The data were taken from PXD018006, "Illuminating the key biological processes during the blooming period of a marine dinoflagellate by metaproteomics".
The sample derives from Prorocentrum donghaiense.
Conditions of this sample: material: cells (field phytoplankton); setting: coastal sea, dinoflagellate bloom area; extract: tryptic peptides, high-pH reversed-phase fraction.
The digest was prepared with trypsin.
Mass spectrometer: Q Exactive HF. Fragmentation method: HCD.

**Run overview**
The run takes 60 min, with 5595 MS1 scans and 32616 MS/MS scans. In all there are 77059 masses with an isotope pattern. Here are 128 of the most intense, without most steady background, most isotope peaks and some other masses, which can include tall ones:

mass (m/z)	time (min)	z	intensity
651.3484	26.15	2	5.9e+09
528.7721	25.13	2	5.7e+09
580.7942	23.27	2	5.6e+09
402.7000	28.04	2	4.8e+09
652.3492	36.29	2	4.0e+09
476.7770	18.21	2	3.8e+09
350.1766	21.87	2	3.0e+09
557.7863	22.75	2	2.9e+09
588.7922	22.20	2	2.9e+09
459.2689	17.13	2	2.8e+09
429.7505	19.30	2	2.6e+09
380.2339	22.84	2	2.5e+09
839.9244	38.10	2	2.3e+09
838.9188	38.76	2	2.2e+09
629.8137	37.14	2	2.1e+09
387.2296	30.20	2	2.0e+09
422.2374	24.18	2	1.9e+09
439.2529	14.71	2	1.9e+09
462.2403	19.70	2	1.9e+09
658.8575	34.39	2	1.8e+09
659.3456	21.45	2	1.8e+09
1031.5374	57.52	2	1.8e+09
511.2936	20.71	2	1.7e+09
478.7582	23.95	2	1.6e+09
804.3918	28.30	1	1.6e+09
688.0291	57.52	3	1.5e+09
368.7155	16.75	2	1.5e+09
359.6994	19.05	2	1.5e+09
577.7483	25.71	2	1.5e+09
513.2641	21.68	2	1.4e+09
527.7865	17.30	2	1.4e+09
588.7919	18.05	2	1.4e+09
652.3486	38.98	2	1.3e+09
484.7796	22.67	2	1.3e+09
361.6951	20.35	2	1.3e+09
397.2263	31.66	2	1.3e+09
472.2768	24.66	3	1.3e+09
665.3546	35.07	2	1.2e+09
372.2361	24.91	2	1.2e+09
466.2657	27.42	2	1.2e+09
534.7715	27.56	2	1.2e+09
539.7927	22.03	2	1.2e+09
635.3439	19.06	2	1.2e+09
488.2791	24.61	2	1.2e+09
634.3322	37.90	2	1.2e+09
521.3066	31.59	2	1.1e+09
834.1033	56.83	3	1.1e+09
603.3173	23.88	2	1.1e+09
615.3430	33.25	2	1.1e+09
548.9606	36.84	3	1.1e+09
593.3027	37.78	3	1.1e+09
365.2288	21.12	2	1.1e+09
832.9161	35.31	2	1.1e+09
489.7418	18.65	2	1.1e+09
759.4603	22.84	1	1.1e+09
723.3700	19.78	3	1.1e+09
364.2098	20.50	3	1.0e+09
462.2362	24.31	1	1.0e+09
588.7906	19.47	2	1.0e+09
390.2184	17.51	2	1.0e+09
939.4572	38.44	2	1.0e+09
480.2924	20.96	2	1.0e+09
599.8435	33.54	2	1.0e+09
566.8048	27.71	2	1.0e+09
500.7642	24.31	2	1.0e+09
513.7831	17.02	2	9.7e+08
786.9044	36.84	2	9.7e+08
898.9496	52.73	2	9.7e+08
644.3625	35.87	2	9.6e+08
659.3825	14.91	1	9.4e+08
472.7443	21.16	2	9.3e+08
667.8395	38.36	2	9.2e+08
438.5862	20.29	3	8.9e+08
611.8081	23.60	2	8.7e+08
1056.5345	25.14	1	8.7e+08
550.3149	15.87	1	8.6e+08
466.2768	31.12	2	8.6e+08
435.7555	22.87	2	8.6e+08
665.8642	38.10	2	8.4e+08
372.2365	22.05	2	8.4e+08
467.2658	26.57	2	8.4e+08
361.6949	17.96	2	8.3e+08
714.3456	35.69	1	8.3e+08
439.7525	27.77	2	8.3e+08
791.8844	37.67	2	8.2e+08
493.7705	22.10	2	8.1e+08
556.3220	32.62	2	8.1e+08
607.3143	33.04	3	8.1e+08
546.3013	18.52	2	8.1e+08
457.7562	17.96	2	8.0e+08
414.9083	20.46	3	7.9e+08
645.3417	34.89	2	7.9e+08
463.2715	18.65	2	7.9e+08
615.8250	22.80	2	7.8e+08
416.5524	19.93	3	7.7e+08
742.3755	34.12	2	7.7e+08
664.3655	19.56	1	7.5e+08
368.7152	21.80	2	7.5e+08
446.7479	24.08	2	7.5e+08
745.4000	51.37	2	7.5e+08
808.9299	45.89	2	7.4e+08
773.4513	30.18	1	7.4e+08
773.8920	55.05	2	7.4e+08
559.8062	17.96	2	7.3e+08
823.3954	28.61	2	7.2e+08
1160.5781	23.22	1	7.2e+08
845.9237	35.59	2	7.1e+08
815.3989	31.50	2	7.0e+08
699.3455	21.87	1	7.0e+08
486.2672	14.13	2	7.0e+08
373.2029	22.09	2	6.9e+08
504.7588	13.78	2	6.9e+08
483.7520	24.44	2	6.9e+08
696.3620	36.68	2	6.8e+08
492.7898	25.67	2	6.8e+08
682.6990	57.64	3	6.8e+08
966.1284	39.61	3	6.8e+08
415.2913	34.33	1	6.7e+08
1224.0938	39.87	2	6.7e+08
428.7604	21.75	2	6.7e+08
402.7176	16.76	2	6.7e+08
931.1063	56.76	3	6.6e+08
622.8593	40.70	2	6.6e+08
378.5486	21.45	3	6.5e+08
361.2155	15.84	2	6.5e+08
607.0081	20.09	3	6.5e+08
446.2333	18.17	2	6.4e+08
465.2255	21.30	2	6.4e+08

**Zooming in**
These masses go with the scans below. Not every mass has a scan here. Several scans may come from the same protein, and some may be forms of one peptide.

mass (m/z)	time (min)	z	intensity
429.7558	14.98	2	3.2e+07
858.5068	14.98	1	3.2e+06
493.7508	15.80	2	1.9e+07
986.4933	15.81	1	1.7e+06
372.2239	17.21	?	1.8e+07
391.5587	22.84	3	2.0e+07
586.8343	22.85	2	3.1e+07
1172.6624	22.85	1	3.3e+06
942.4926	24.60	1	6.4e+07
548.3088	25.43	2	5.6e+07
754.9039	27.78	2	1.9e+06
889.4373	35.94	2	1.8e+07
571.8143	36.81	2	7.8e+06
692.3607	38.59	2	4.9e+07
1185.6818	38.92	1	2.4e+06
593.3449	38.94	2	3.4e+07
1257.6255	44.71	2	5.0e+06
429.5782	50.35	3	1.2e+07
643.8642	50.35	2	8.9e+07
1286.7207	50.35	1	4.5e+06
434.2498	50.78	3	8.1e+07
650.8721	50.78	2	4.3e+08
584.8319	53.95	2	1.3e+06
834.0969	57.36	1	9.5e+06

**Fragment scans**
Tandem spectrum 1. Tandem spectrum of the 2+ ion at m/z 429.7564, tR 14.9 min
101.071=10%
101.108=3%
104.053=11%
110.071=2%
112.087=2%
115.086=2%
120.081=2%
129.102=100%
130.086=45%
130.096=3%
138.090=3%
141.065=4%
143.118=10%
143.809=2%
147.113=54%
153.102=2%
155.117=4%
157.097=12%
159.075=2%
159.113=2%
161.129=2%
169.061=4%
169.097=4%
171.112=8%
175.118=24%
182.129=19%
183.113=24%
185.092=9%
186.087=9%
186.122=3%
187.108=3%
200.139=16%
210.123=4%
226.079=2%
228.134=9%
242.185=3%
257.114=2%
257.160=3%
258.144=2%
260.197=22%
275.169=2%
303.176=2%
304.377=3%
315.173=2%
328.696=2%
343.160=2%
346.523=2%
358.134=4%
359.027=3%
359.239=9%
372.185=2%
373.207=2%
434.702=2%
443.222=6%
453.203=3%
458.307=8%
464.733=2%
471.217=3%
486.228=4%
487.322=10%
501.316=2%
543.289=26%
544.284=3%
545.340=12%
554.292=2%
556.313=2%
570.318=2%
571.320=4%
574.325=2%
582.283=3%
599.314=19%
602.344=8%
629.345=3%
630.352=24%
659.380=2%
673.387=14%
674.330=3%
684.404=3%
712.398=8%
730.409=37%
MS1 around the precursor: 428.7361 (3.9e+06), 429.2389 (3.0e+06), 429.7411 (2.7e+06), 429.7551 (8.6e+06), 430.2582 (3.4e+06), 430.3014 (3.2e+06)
Annotated peaks: y1 (147.113), y2 (260.197), y5 (487.322), y6 (602.344), y7 (673.387), y8 (730.409), b2 (186.122), b3 (257.160), b4 (372.185), b6 (486.228), b7 (599.314), b8 (712.398), y1-H2O (129.102), y1-NH3 (130.086), y2-H2O (242.185), b2-NH3 (169.097), b7-NH3 (582.283), a1 (101.108), a7 (571.320), a8 (684.404), GGI internal (228.134), DGGI internal (343.160)
Putative peptide: KGADGGILK
Assignment confidence: 99%
Other possibilities: -
From: Protein transport protein Sec61 subunit beta (PCOR1329_LOCUS309, A0ABN9P780, Prorocentrum cordatum)

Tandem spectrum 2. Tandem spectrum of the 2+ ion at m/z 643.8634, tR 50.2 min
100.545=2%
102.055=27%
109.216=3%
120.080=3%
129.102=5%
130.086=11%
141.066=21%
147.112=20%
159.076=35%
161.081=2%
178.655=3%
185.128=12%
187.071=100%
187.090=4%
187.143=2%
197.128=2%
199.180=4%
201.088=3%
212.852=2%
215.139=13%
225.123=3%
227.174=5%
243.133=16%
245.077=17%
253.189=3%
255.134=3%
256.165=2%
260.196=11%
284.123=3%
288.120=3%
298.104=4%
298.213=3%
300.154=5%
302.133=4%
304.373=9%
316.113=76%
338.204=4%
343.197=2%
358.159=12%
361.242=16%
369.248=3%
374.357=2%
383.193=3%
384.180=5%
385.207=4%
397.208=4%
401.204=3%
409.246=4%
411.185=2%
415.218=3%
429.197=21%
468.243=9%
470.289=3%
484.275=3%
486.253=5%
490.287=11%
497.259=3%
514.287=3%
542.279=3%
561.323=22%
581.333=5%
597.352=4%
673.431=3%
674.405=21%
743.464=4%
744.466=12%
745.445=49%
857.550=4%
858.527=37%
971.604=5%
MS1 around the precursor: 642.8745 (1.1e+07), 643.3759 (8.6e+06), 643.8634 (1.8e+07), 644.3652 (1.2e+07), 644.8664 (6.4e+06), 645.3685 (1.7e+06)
Annotated peaks: y1 (147.112), y2 (260.196), y3 (361.242), y4 (490.287), y5 (561.323), y6 (674.405), y7 (745.445), y8 (858.527), y9 (971.604), b2 (187.071), b3 (316.113), b4 (429.197), b5 (542.279), y1-H2O (129.102), y1-NH3 (130.086), b3-H2O (298.104), b4-H2O (411.185), a2 (159.076), a3 (288.120), a4 (401.204), a5 (514.287), LA internal (185.128), TI-CO internal (187.143), TI-H2O internal (197.128), LL-CO internal (199.180), AE internal (201.088), TI internal (215.139), EL-H2O internal (225.123), LL internal (227.174), EL internal (243.133), ALA internal (256.165), AET-H2O internal (284.123), LLA internal (298.213), AET internal (302.133), LALA internal (369.248), ALAE internal (385.207), LAET internal (415.218), imm E (102.055)
Putative peptide: GEELLALAETIK
Assignment confidence: 99%
Other possibilities: -
From: Uncharacterized protein (PCOR1329_LOCUS17009, A0ABN9R288, Prorocentrum cordatum)

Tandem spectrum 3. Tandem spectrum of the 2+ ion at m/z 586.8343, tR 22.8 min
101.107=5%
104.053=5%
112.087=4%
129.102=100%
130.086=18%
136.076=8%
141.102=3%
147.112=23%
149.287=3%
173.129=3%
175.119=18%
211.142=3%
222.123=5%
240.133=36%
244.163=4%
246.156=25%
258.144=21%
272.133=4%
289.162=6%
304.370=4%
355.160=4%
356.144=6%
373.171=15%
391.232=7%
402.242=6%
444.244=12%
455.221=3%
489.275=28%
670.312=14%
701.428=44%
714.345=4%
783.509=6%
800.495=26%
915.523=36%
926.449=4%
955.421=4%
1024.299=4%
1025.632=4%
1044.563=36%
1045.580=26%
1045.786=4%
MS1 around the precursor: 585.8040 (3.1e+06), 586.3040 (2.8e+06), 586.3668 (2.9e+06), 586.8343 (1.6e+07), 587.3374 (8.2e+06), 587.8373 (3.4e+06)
Annotated peaks: y1 (175.119), y3 (289.162), y4 (402.242), y5 (489.275), y7 (701.428), y8 (800.495), y9 (915.523), y10 (1044.563), b2 (258.144), b3 (373.171), y3-NH3 (272.133), b2-H2O (240.133), b3-H2O (355.160), b3-NH3 (356.144), a1 (101.107), imm R-NH3 (112.087)
Putative peptide: KEDVIVSIGGR
Assignment confidence: 99%
Other possibilities: -
From: Lysine--tRNA ligase (PCOR1329_LOCUS82900, A0ABN9Y6C6, Prorocentrum cordatum)

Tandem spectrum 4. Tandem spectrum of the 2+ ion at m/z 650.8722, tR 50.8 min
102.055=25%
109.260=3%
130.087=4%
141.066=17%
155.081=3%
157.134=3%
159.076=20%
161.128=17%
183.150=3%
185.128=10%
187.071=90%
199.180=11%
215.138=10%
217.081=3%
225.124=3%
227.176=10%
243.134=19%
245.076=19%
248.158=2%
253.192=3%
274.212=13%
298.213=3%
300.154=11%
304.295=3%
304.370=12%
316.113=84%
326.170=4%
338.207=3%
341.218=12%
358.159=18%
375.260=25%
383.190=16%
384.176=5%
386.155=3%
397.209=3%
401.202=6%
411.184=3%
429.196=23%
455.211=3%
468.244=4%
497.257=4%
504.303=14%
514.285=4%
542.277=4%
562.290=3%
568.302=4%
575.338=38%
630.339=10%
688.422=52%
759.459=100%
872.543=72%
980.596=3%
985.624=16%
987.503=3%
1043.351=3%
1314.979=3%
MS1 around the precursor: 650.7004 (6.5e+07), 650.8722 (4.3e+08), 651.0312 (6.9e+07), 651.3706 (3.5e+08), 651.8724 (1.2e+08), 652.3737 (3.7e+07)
Annotated peaks: -
Putative peptide: no peptide assigned

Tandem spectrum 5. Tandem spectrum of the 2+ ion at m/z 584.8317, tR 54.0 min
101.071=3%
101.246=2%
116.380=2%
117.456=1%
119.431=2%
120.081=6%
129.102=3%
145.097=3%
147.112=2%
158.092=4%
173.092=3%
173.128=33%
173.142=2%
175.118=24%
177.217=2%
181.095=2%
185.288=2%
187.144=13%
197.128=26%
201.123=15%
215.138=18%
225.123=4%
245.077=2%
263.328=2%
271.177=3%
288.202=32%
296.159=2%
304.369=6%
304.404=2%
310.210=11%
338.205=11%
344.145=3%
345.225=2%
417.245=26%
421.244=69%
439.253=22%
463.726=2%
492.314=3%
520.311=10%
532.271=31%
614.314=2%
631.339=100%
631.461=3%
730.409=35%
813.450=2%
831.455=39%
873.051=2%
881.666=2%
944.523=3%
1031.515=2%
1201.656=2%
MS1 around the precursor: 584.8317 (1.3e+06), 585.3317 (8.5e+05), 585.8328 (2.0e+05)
Annotated peaks: y1 (175.118), y2 (288.202), y3 (417.245), y4 (532.271), y5 (631.339), y6 (730.409), y7 (831.455), b2 (225.123), b3 (338.205), b4 (439.253), y1-NH3 (158.092), y2-NH3 (271.177), y5-NH3 (614.314), y7-H2O (813.450), b4-H2O (421.244), b5-H2O (520.311), a2 (197.128), a3 (310.210), TV-CO internal (173.128), IT-CO internal (187.144), TV internal (201.123), IT internal (215.138), DE internal (245.077), VDE internal (344.145), imm Q (101.071)
Putative peptide: [Gln->pyro-Glu]-QLITVVDELR
Assignment confidence: 99%
Other possibilities: -
From: Dynamin-type G domain-containing protein (PCOR1329_LOCUS18076, A0ABN9R958, Prorocentrum cordatum)

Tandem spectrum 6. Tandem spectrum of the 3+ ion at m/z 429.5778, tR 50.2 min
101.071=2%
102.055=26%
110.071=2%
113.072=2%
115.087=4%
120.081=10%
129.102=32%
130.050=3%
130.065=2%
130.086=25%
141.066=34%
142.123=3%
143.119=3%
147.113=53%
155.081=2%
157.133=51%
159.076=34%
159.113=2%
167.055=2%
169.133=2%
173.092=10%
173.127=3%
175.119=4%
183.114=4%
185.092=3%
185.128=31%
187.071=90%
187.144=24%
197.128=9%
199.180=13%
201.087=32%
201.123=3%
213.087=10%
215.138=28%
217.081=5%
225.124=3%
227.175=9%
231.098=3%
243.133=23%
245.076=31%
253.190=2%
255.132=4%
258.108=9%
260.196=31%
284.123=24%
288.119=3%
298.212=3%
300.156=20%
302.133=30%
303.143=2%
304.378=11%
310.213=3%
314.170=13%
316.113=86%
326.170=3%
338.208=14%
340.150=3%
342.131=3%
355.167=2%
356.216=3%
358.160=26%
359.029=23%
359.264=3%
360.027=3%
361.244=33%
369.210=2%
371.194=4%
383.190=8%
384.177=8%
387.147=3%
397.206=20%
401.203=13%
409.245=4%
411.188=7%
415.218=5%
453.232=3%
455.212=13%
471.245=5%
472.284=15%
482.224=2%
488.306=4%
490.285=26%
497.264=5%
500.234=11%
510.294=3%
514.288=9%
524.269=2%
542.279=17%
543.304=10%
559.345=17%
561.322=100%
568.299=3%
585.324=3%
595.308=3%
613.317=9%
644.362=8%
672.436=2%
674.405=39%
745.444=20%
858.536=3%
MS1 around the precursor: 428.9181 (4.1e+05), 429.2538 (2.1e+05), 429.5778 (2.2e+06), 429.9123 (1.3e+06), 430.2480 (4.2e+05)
The same neutral mass as scan 2, in a different charge state and at about the same time. Recurring here: scan 2's b5, y1, y2, y3, y4, y5, y6 and y7.
Annotated peaks: y1 (147.113), y2 (260.196), y3 (361.244), y4 (490.285), y5 (561.322), y6 (674.405), y7 (745.444), b2 (187.071), b3 (316.113), b5 (542.279), b6 (613.317), y1-H2O (129.102), y1-NH3 (130.086), b4-H2O (411.188), b5-H2O (524.269), b6-H2O (595.308), a2 (159.076), a3 (288.119), a5 (514.288), a6 (585.324), LA-CO internal (157.133), AE-CO internal (173.092), LA internal (185.128), TI-CO internal (187.144), TI-H2O internal (197.128), LL-CO internal (199.180), AE internal (201.087), ET-H2O internal (213.087), TI internal (215.138), EL-H2O internal (225.124), LL internal (227.175), ET internal (231.098), EL internal (243.133), AET-H2O internal (284.123), LLA internal (298.212), AET internal (302.133), LAE internal (314.170), ELL-H2O internal (338.208), ELL internal (356.216), LAET internal (415.218), imm E (102.055)
Putative peptide: GEELLALAETIK
Assignment confidence: 98%
Other possibilities: -
From: Uncharacterized protein (PCOR1329_LOCUS17009, A0ABN9R288, Prorocentrum cordatum)

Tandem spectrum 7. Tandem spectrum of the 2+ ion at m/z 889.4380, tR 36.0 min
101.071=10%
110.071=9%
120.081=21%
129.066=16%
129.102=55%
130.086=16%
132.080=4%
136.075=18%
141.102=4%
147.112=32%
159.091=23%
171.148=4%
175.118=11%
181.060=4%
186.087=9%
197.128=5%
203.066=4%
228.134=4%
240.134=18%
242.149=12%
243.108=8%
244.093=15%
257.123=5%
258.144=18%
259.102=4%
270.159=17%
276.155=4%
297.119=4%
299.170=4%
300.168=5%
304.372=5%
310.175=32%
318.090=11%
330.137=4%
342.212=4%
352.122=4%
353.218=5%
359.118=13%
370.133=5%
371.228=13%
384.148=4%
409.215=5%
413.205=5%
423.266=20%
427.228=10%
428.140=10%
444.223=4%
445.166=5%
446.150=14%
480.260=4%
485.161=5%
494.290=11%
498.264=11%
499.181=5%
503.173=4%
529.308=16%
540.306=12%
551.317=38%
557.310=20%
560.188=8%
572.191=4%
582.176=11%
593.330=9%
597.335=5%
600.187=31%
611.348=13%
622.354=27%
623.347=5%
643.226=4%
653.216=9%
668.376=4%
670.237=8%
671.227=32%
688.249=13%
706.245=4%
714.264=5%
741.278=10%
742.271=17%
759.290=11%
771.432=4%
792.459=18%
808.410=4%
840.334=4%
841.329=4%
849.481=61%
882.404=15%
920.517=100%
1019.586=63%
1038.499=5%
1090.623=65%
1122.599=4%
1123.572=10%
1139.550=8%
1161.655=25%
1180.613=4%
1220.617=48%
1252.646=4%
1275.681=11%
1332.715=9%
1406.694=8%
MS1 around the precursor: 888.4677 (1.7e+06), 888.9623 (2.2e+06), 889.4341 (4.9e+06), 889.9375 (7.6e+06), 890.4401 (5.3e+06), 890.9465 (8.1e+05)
Annotated peaks: y1 (147.112), y2 (310.175), y4 (494.290), y5 (551.317), y6 (622.354), y8 (792.459), y9 (849.481), y10 (920.517), y11 (1019.586), y12 (1090.623), y13 (1161.655), y15 (1332.715), b2 (129.066), b3 (244.093), b4 (359.118), b5 (446.150), b6 (503.173), b8 (688.249), b9 (759.290), y1-H2O (129.102), y1-NH3 (130.086), b5-H2O (428.140), b6-H2O (485.161), b7-NH3 (600.187), b8-H2O (670.237), b8-NH3 (671.227), b9-H2O (741.278), b9-NH3 (742.271), b10-NH3 (841.329), a2 (101.071), NA internal (186.087), DS internal (203.066), VAG internal (228.134), AAV internal (242.149), GNA internal (243.108), NAA internal (257.123), SGN internal (259.102), AVAG internal (299.170), DDS internal (318.090), SGNA internal (330.137), imm Y (136.075)
Putative peptide: GADDSGNAAVAGGLAGALYK
Assignment confidence: 99%
Other possibilities: -
From: Mitochondrial import inner membrane translocase subunit TIM23 (PCOR1329_LOCUS59881, A0ABN9VRV8, Prorocentrum cordatum)

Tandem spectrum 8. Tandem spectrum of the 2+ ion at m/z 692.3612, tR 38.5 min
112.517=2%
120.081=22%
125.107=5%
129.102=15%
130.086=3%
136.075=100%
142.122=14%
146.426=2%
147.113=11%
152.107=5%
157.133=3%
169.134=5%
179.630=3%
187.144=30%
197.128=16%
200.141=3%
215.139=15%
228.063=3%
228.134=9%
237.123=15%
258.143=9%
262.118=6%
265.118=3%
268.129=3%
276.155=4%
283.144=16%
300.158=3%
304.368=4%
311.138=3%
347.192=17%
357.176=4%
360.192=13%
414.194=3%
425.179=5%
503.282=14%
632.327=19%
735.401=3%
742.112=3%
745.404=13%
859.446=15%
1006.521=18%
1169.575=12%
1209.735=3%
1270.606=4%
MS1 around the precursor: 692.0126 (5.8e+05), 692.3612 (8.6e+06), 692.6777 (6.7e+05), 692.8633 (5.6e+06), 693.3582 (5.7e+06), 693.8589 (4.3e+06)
Annotated peaks: y1 (147.113), y2 (276.155), y3 (347.192), y6 (632.327), y7 (745.404), y8 (859.446), y9 (1006.521), y10 (1169.575), y11 (1270.606), b2 (215.139), y1-H2O (129.102), y1-NH3 (130.086), y2-H2O (258.143), b2-H2O (197.128), b3-H2O (360.192), a2 (187.144), NI-CO internal (200.141), NI internal (228.134), TY-CO internal (237.123), FN internal (262.118), TY internal (265.118), YF-CO internal (283.144), YF internal (311.138), E[Methyl]AAA internal (357.176), YFN internal (425.179), imm F (120.081), imm Y (136.075)
Putative peptide: LTYFNIE[Methyl]AAAEK
Assignment confidence: 35%
Other possibilities: another sequence or form, probability 65%
From: Glutathione transferase (PCOR1329_LOCUS76872, A0ABN9XHW8, Prorocentrum cordatum), if the peptide is right

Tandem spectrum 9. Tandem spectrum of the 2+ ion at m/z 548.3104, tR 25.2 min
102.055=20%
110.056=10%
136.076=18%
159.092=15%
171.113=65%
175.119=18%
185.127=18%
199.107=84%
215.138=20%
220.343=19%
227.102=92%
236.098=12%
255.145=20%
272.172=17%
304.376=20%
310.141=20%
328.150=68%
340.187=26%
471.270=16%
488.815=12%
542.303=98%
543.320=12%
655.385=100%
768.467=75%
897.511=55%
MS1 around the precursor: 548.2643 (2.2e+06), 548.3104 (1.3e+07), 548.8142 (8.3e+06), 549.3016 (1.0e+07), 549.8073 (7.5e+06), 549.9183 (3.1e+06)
Annotated peaks: y1 (175.119), y2 (272.172), y4 (471.270), y5 (542.303), y6 (655.385), y7 (768.467), y8 (897.511), b2 (199.107), b3 (328.150), y2-NH3 (255.145), b3-H2O (310.141), a2 (171.113), LA internal (185.127), PE internal (227.102), PEI internal (340.187), imm E (102.055)
Putative peptide: TPEILAQAPR
Assignment confidence: 99%
Other possibilities: -
From: Mitochondrial import inner membrane translocase subunit TIM23 (PCOR1329_LOCUS59881, A0ABN9VRV8, Prorocentrum cordatum)

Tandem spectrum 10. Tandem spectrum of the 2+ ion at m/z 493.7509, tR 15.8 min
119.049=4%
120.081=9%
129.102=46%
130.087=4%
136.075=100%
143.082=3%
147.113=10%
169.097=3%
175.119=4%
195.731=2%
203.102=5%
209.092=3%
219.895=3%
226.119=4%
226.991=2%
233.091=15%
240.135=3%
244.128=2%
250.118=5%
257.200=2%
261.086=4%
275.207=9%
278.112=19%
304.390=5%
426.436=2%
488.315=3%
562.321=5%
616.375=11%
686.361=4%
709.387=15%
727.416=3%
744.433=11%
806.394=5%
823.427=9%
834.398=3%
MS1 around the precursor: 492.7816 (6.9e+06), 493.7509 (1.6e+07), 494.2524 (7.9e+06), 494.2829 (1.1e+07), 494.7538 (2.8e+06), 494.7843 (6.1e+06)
Annotated peaks: y1 (147.113), y2 (275.207), y5 (562.321), y6 (709.387), y7 (823.427), b2 (278.112), y1-H2O (129.102), y1-NH3 (130.087), y7-NH3 (806.394), b2-NH3 (261.086), a2 (250.118), imm F (120.081), imm Y (136.075)
Putative peptide: YNFGTEKK
Assignment confidence: 99%
Other possibilities: -
From: Uncharacterized protein (PCOR1329_LOCUS80949, A0ABN9Y2A2, Prorocentrum cordatum)

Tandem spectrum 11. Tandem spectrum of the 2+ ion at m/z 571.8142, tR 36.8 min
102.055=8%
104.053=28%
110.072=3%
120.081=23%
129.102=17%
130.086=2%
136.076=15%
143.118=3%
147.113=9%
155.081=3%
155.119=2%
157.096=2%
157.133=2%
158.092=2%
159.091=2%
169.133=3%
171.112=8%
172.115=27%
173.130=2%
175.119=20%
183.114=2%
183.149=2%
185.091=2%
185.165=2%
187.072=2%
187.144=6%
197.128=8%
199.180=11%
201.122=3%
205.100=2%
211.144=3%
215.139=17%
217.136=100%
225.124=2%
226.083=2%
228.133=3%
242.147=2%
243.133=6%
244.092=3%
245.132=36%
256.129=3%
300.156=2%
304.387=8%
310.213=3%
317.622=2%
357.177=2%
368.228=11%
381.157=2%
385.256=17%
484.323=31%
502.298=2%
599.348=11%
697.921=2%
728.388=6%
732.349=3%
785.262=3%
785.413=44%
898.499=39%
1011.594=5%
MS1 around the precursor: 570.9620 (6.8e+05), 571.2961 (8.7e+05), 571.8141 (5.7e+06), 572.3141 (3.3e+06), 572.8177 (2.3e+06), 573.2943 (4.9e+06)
Annotated peaks: y1 (175.119), y3 (385.256), y4 (484.323), y5 (599.348), y6 (728.388), y7 (785.413), y8 (898.499), b2 (245.132), y1-NH3 (158.092), y3-NH3 (368.228), a2 (217.136), LG-CO internal (143.118), VP-CO internal (169.133), LG internal (171.112), PL-CO internal (183.149), GE internal (187.072), VP internal (197.128), PL internal (211.144), LGE internal (300.156), VPL internal (310.213), imm E (102.055), imm M (104.053)
Putative peptide: MLLGEDVPLR
Assignment confidence: 99%
Other possibilities: -
From: Dynamin-type G domain-containing protein (PCOR1329_LOCUS18076, A0ABN9R958, Prorocentrum cordatum)

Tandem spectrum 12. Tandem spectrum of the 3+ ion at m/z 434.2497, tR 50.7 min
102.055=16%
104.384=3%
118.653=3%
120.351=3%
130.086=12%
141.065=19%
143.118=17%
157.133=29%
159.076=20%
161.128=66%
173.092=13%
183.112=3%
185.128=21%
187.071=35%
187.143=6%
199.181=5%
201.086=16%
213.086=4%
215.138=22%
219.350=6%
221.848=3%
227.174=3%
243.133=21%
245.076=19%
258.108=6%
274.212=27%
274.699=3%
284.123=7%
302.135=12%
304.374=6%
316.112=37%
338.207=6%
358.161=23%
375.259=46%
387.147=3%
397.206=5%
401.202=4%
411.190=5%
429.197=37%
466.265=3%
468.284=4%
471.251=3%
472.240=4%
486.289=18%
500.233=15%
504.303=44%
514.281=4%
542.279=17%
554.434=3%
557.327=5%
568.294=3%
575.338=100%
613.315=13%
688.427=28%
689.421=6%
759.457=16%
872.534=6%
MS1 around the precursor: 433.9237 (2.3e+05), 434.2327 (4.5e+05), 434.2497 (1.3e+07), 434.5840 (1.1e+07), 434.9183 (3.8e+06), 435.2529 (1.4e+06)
Annotated peaks: -
Putative peptide: none found

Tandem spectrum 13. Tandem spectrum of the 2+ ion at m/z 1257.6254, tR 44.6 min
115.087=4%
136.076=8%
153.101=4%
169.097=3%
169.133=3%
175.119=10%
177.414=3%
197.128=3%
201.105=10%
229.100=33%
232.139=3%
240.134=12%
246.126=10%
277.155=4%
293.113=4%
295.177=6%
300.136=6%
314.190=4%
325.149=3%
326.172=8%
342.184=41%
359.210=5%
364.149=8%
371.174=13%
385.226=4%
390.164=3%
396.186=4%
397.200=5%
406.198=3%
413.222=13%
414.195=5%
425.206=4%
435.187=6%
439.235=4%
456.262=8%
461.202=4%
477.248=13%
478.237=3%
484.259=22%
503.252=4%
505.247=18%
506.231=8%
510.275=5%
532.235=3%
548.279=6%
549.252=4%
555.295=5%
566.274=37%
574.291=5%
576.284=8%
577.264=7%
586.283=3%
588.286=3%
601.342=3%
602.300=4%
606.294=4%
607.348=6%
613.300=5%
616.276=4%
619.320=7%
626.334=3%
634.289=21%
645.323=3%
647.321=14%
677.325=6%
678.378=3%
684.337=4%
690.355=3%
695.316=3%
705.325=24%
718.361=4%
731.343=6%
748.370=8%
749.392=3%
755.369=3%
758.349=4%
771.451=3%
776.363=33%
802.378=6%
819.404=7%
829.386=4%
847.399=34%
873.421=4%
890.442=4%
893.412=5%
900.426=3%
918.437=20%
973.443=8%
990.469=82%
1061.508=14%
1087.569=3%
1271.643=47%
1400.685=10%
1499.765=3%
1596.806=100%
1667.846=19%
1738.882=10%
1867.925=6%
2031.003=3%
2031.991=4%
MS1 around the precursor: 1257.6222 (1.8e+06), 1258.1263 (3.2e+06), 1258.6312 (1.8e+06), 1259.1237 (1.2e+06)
Annotated peaks: y1 (175.119), y4 (503.252), y5 (634.289), y6 (705.325), y7 (776.363), y8 (847.399), y9 (918.437), y10 (1061.508), b5 (414.195), b16 (1596.806), b17 (1667.846), b18 (1738.882), y5-H2O (616.276), y7-H2O (758.349), y8-H2O (829.386), y9-H2O (900.426), y12-H2O^2 (586.283), b4-H2O (325.149), b5-H2O (396.186), b15-H2O^2 (718.361), a2 (115.087), QRQ internal (413.222)
Putative peptide: AAAEALLQRQSGD[Methyl]GAE[Methyl]AAAAMAQER
Assignment confidence: 25%
Other possibilities: AAAEALLQR[Methyl]QSGDGAE[Methyl]AAAAMAQER, probability 10%; another sequence or form, probability 65%
The fragments leave the site open.
From: Uncharacterized protein (PCOR1329_LOCUS67654, A0ABN9WIG4, Prorocentrum cordatum), if the peptide is right

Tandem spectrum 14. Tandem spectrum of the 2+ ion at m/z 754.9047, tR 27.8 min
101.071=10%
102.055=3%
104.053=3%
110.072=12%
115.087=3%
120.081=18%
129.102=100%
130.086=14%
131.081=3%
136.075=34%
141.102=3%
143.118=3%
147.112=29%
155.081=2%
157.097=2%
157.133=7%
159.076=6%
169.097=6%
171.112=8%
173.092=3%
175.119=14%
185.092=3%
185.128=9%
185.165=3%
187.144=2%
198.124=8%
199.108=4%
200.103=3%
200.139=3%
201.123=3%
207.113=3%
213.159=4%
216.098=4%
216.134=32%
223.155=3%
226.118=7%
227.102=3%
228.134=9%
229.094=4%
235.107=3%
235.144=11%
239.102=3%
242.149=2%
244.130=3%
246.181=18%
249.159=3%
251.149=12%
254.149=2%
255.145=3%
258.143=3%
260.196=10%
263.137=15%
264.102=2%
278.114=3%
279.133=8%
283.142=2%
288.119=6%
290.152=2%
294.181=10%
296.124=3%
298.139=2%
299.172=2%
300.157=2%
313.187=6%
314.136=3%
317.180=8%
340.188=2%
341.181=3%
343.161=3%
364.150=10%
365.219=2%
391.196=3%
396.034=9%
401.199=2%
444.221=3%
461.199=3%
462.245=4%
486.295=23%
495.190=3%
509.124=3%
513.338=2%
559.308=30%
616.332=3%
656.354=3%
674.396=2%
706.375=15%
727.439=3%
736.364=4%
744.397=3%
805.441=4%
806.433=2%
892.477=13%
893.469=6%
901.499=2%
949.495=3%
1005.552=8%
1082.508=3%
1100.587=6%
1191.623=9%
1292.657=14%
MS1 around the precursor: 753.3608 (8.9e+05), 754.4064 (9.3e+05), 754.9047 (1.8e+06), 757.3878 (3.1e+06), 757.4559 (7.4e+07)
Annotated peaks: y1 (147.112), y2 (246.181), y5 (559.308), y6 (706.375), y7 (805.441), y8 (892.477), y9 (1005.552), y11 (1191.623), y12 (1292.657), b2 (216.134), b3 (317.180), b6 (616.332), b9 (949.495), y1-H2O (129.102), y1-NH3 (130.086), b2-H2O (198.124), b2-NH3 (199.108), b3-H2O (299.172), b3-NH3 (300.157), TGE internal (288.119), PSE-H2O internal (296.124), PSE internal (314.136), TGEL internal (401.199), FPSE internal (461.199), imm E (102.055), imm F (120.081)
Putative peptide: SKTGELSVFPSEVK selected as M+1
Assignment confidence: 99%
Other possibilities: -
From: Lysine--tRNA ligase (PCOR1329_LOCUS82900, A0ABN9Y6C6, Prorocentrum cordatum)

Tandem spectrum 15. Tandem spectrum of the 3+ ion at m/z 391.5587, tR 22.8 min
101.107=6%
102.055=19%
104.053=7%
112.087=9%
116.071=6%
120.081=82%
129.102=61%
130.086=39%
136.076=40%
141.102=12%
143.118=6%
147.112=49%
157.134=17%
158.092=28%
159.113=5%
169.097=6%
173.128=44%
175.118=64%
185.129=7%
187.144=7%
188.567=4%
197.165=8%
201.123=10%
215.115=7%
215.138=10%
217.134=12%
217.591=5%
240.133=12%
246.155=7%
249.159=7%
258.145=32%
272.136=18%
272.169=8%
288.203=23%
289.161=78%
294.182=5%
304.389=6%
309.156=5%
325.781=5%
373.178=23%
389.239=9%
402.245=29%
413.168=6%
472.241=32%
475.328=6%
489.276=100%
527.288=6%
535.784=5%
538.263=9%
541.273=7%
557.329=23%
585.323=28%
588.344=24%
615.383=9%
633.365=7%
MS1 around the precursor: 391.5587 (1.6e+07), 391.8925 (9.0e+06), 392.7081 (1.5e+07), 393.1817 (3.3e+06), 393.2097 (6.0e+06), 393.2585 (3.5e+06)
Same neutral mass as scan 3, at another charge and at about the same time. Shared peaks include scan 3's b2, y1, y3, y4 and y5.
Annotated peaks: y1 (175.118), y3 (289.161), y4 (402.245), y5 (489.276), y6 (588.344), b2 (258.145), b4 (472.241), b5 (585.323), y1-NH3 (158.092), y2-NH3 (215.115), y3-NH3 (272.136), b2-H2O (240.133), a1 (101.107), a5 (557.329), SI-CO internal (173.128), SI internal (201.123), imm E (102.055), imm R-NH3 (112.087)
Putative peptide: KEDVIVSIGGR
Assignment confidence: 99%
Other possibilities: -
From: Lysine--tRNA ligase (PCOR1329_LOCUS82900, A0ABN9Y6C6, Prorocentrum cordatum)

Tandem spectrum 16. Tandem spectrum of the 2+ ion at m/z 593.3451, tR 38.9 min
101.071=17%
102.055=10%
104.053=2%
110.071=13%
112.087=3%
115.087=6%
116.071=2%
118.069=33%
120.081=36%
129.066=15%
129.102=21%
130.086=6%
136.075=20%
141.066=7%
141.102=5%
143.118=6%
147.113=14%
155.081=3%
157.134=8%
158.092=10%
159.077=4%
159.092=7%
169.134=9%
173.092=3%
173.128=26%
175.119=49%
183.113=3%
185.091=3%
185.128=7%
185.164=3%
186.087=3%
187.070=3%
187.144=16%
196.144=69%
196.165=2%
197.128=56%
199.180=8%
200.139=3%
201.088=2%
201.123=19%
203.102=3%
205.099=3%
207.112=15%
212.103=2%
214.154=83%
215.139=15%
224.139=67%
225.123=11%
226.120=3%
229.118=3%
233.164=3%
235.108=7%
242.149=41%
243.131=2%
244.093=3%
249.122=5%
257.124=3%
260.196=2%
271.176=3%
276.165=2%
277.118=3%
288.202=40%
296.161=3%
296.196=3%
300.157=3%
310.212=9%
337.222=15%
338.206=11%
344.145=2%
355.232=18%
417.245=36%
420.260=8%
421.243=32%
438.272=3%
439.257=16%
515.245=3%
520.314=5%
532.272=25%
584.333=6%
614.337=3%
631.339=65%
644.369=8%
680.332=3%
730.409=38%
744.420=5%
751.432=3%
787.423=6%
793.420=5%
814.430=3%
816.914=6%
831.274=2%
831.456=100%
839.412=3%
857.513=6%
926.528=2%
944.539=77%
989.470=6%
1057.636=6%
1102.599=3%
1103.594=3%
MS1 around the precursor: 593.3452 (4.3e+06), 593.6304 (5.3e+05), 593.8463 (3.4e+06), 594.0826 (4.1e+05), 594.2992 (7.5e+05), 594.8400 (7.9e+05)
Relative to scan 5, the neutral mass is about 17.03 Da heavier. Shared peaks include that scan's y1, y2, y3, y4, y5, y6 and y7. Moved by the same mass: that scan's b2 to 242.149, b3 to 355.232.
Annotated peaks: y1 (175.119), y2 (288.202), y3 (417.245), y4 (532.272), y5 (631.339), y6 (730.409), y7 (831.456), y8 (944.539), b2 (242.149), b3 (355.232), y1-NH3 (158.092), y2-NH3 (271.176), y4-NH3 (515.245), y7-NH3 (814.430), y8-H2O (926.528), y9-H2O^2 (520.314), b2-H2O (224.139), b2-NH3 (225.123), b3-H2O (337.222), b3-NH3 (338.206), b4-H2O (438.272), b4-NH3 (439.257), b7-H2O (751.432), a1 (101.071), a2 (214.154), TV-CO internal (173.128), TV-H2O internal (183.113), IT-CO internal (187.144), IT-H2O internal (197.128), TV internal (201.123), IT internal (215.139), EL internal (243.131), VDE internal (344.145), imm E (102.055), imm R-NH3 (112.087)
Putative peptide: QLITVVDELR
Assignment confidence: 99%
Other possibilities: -
From: Dynamin-type G domain-containing protein (PCOR1329_LOCUS18076, A0ABN9R958, Prorocentrum cordatum)

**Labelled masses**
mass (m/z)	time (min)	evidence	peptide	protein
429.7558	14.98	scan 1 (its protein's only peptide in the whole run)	KGADGGILK	Protein transport protein Sec61 subunit beta (A0ABN9P780) (rests on one peptide)
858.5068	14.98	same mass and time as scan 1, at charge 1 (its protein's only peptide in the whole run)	KGADGGILK	Protein transport protein Sec61 subunit beta (A0ABN9P780) (rests on one peptide)
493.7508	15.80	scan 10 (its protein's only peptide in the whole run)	YNFGTEKK	Uncharacterized protein (A0ABN9Y2A2) (rests on one peptide)
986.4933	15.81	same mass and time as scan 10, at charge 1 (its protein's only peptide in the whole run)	YNFGTEKK	Uncharacterized protein (A0ABN9Y2A2) (rests on one peptide)
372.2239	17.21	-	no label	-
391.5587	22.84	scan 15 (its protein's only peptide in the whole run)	KEDVIVSIGGR	Lysine--tRNA ligase (A0ABN9Y6C6) (rests on one peptide)
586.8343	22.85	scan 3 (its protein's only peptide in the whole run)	KEDVIVSIGGR	Lysine--tRNA ligase (A0ABN9Y6C6) (rests on one peptide)
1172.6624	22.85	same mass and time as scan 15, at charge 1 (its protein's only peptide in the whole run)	KEDVIVSIGGR	Lysine--tRNA ligase (A0ABN9Y6C6) (rests on one peptide)
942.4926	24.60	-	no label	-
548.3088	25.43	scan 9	TPEILAQAPR	Mitochondrial import inner membrane translocase subunit TIM23 (A0ABN9VRV8)
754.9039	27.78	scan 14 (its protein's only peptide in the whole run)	SKTGELSVFPSEVK selected as M+1	Lysine--tRNA ligase (A0ABN9Y6C6) (rests on one peptide)
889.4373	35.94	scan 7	GADDSGNAAVAGGLAGALYK	Mitochondrial import inner membrane translocase subunit TIM23 (A0ABN9VRV8)
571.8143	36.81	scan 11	MLLGEDVPLR	Dynamin-type G domain-containing protein (A0ABN9R958)
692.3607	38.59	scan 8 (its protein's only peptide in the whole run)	LTYFNIE[Methyl]AAAEK (only a guess)	Glutathione transferase (A0ABN9XHW8), if the peptide is right (rests on one peptide)
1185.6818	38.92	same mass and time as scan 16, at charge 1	QLITVVDELR	Dynamin-type G domain-containing protein (A0ABN9R958)
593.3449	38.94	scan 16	QLITVVDELR	Dynamin-type G domain-containing protein (A0ABN9R958)
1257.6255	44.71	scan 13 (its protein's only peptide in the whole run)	AAAEALLQRQSGD[Methyl]GAE[Methyl]AAAAMAQER (only a guess)	Uncharacterized protein (A0ABN9WIG4), if the peptide is right (rests on one peptide)
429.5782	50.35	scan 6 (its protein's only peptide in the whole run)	GEELLALAETIK	Uncharacterized protein (A0ABN9R288) (rests on one peptide)
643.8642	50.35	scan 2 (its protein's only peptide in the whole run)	GEELLALAETIK	Uncharacterized protein (A0ABN9R288) (rests on one peptide)
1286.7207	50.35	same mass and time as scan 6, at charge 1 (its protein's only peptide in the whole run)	GEELLALAETIK	Uncharacterized protein (A0ABN9R288) (rests on one peptide)
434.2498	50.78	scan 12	no label	-
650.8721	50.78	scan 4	no label	-
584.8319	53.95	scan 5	[Gln->pyro-Glu]-QLITVVDELR	Dynamin-type G domain-containing protein (A0ABN9R958)
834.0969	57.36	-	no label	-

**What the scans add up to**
- Scans 3, 14 and 15: 2 peptides of Lysine--tRNA ligase (PCOR1329_LOCUS82900, A0ABN9Y6C6, Prorocentrum cordatum). These scans cover residues 100-110 and 170-183 of its 611 residues.
- Scans 5, 11 and 16: 2 peptides of Dynamin-type G domain-containing protein (PCOR1329_LOCUS18076, A0ABN9R958, Prorocentrum cordatum). These scans cover residues 10-19 and 227-236 of its 405 residues.
- Scans 7 and 9: 2 peptides of Mitochondrial import inner membrane translocase subunit TIM23 (PCOR1329_LOCUS59881, A0ABN9VRV8, Prorocentrum cordatum). These scans cover residues 14-23 and 126-145 of its 177 residues.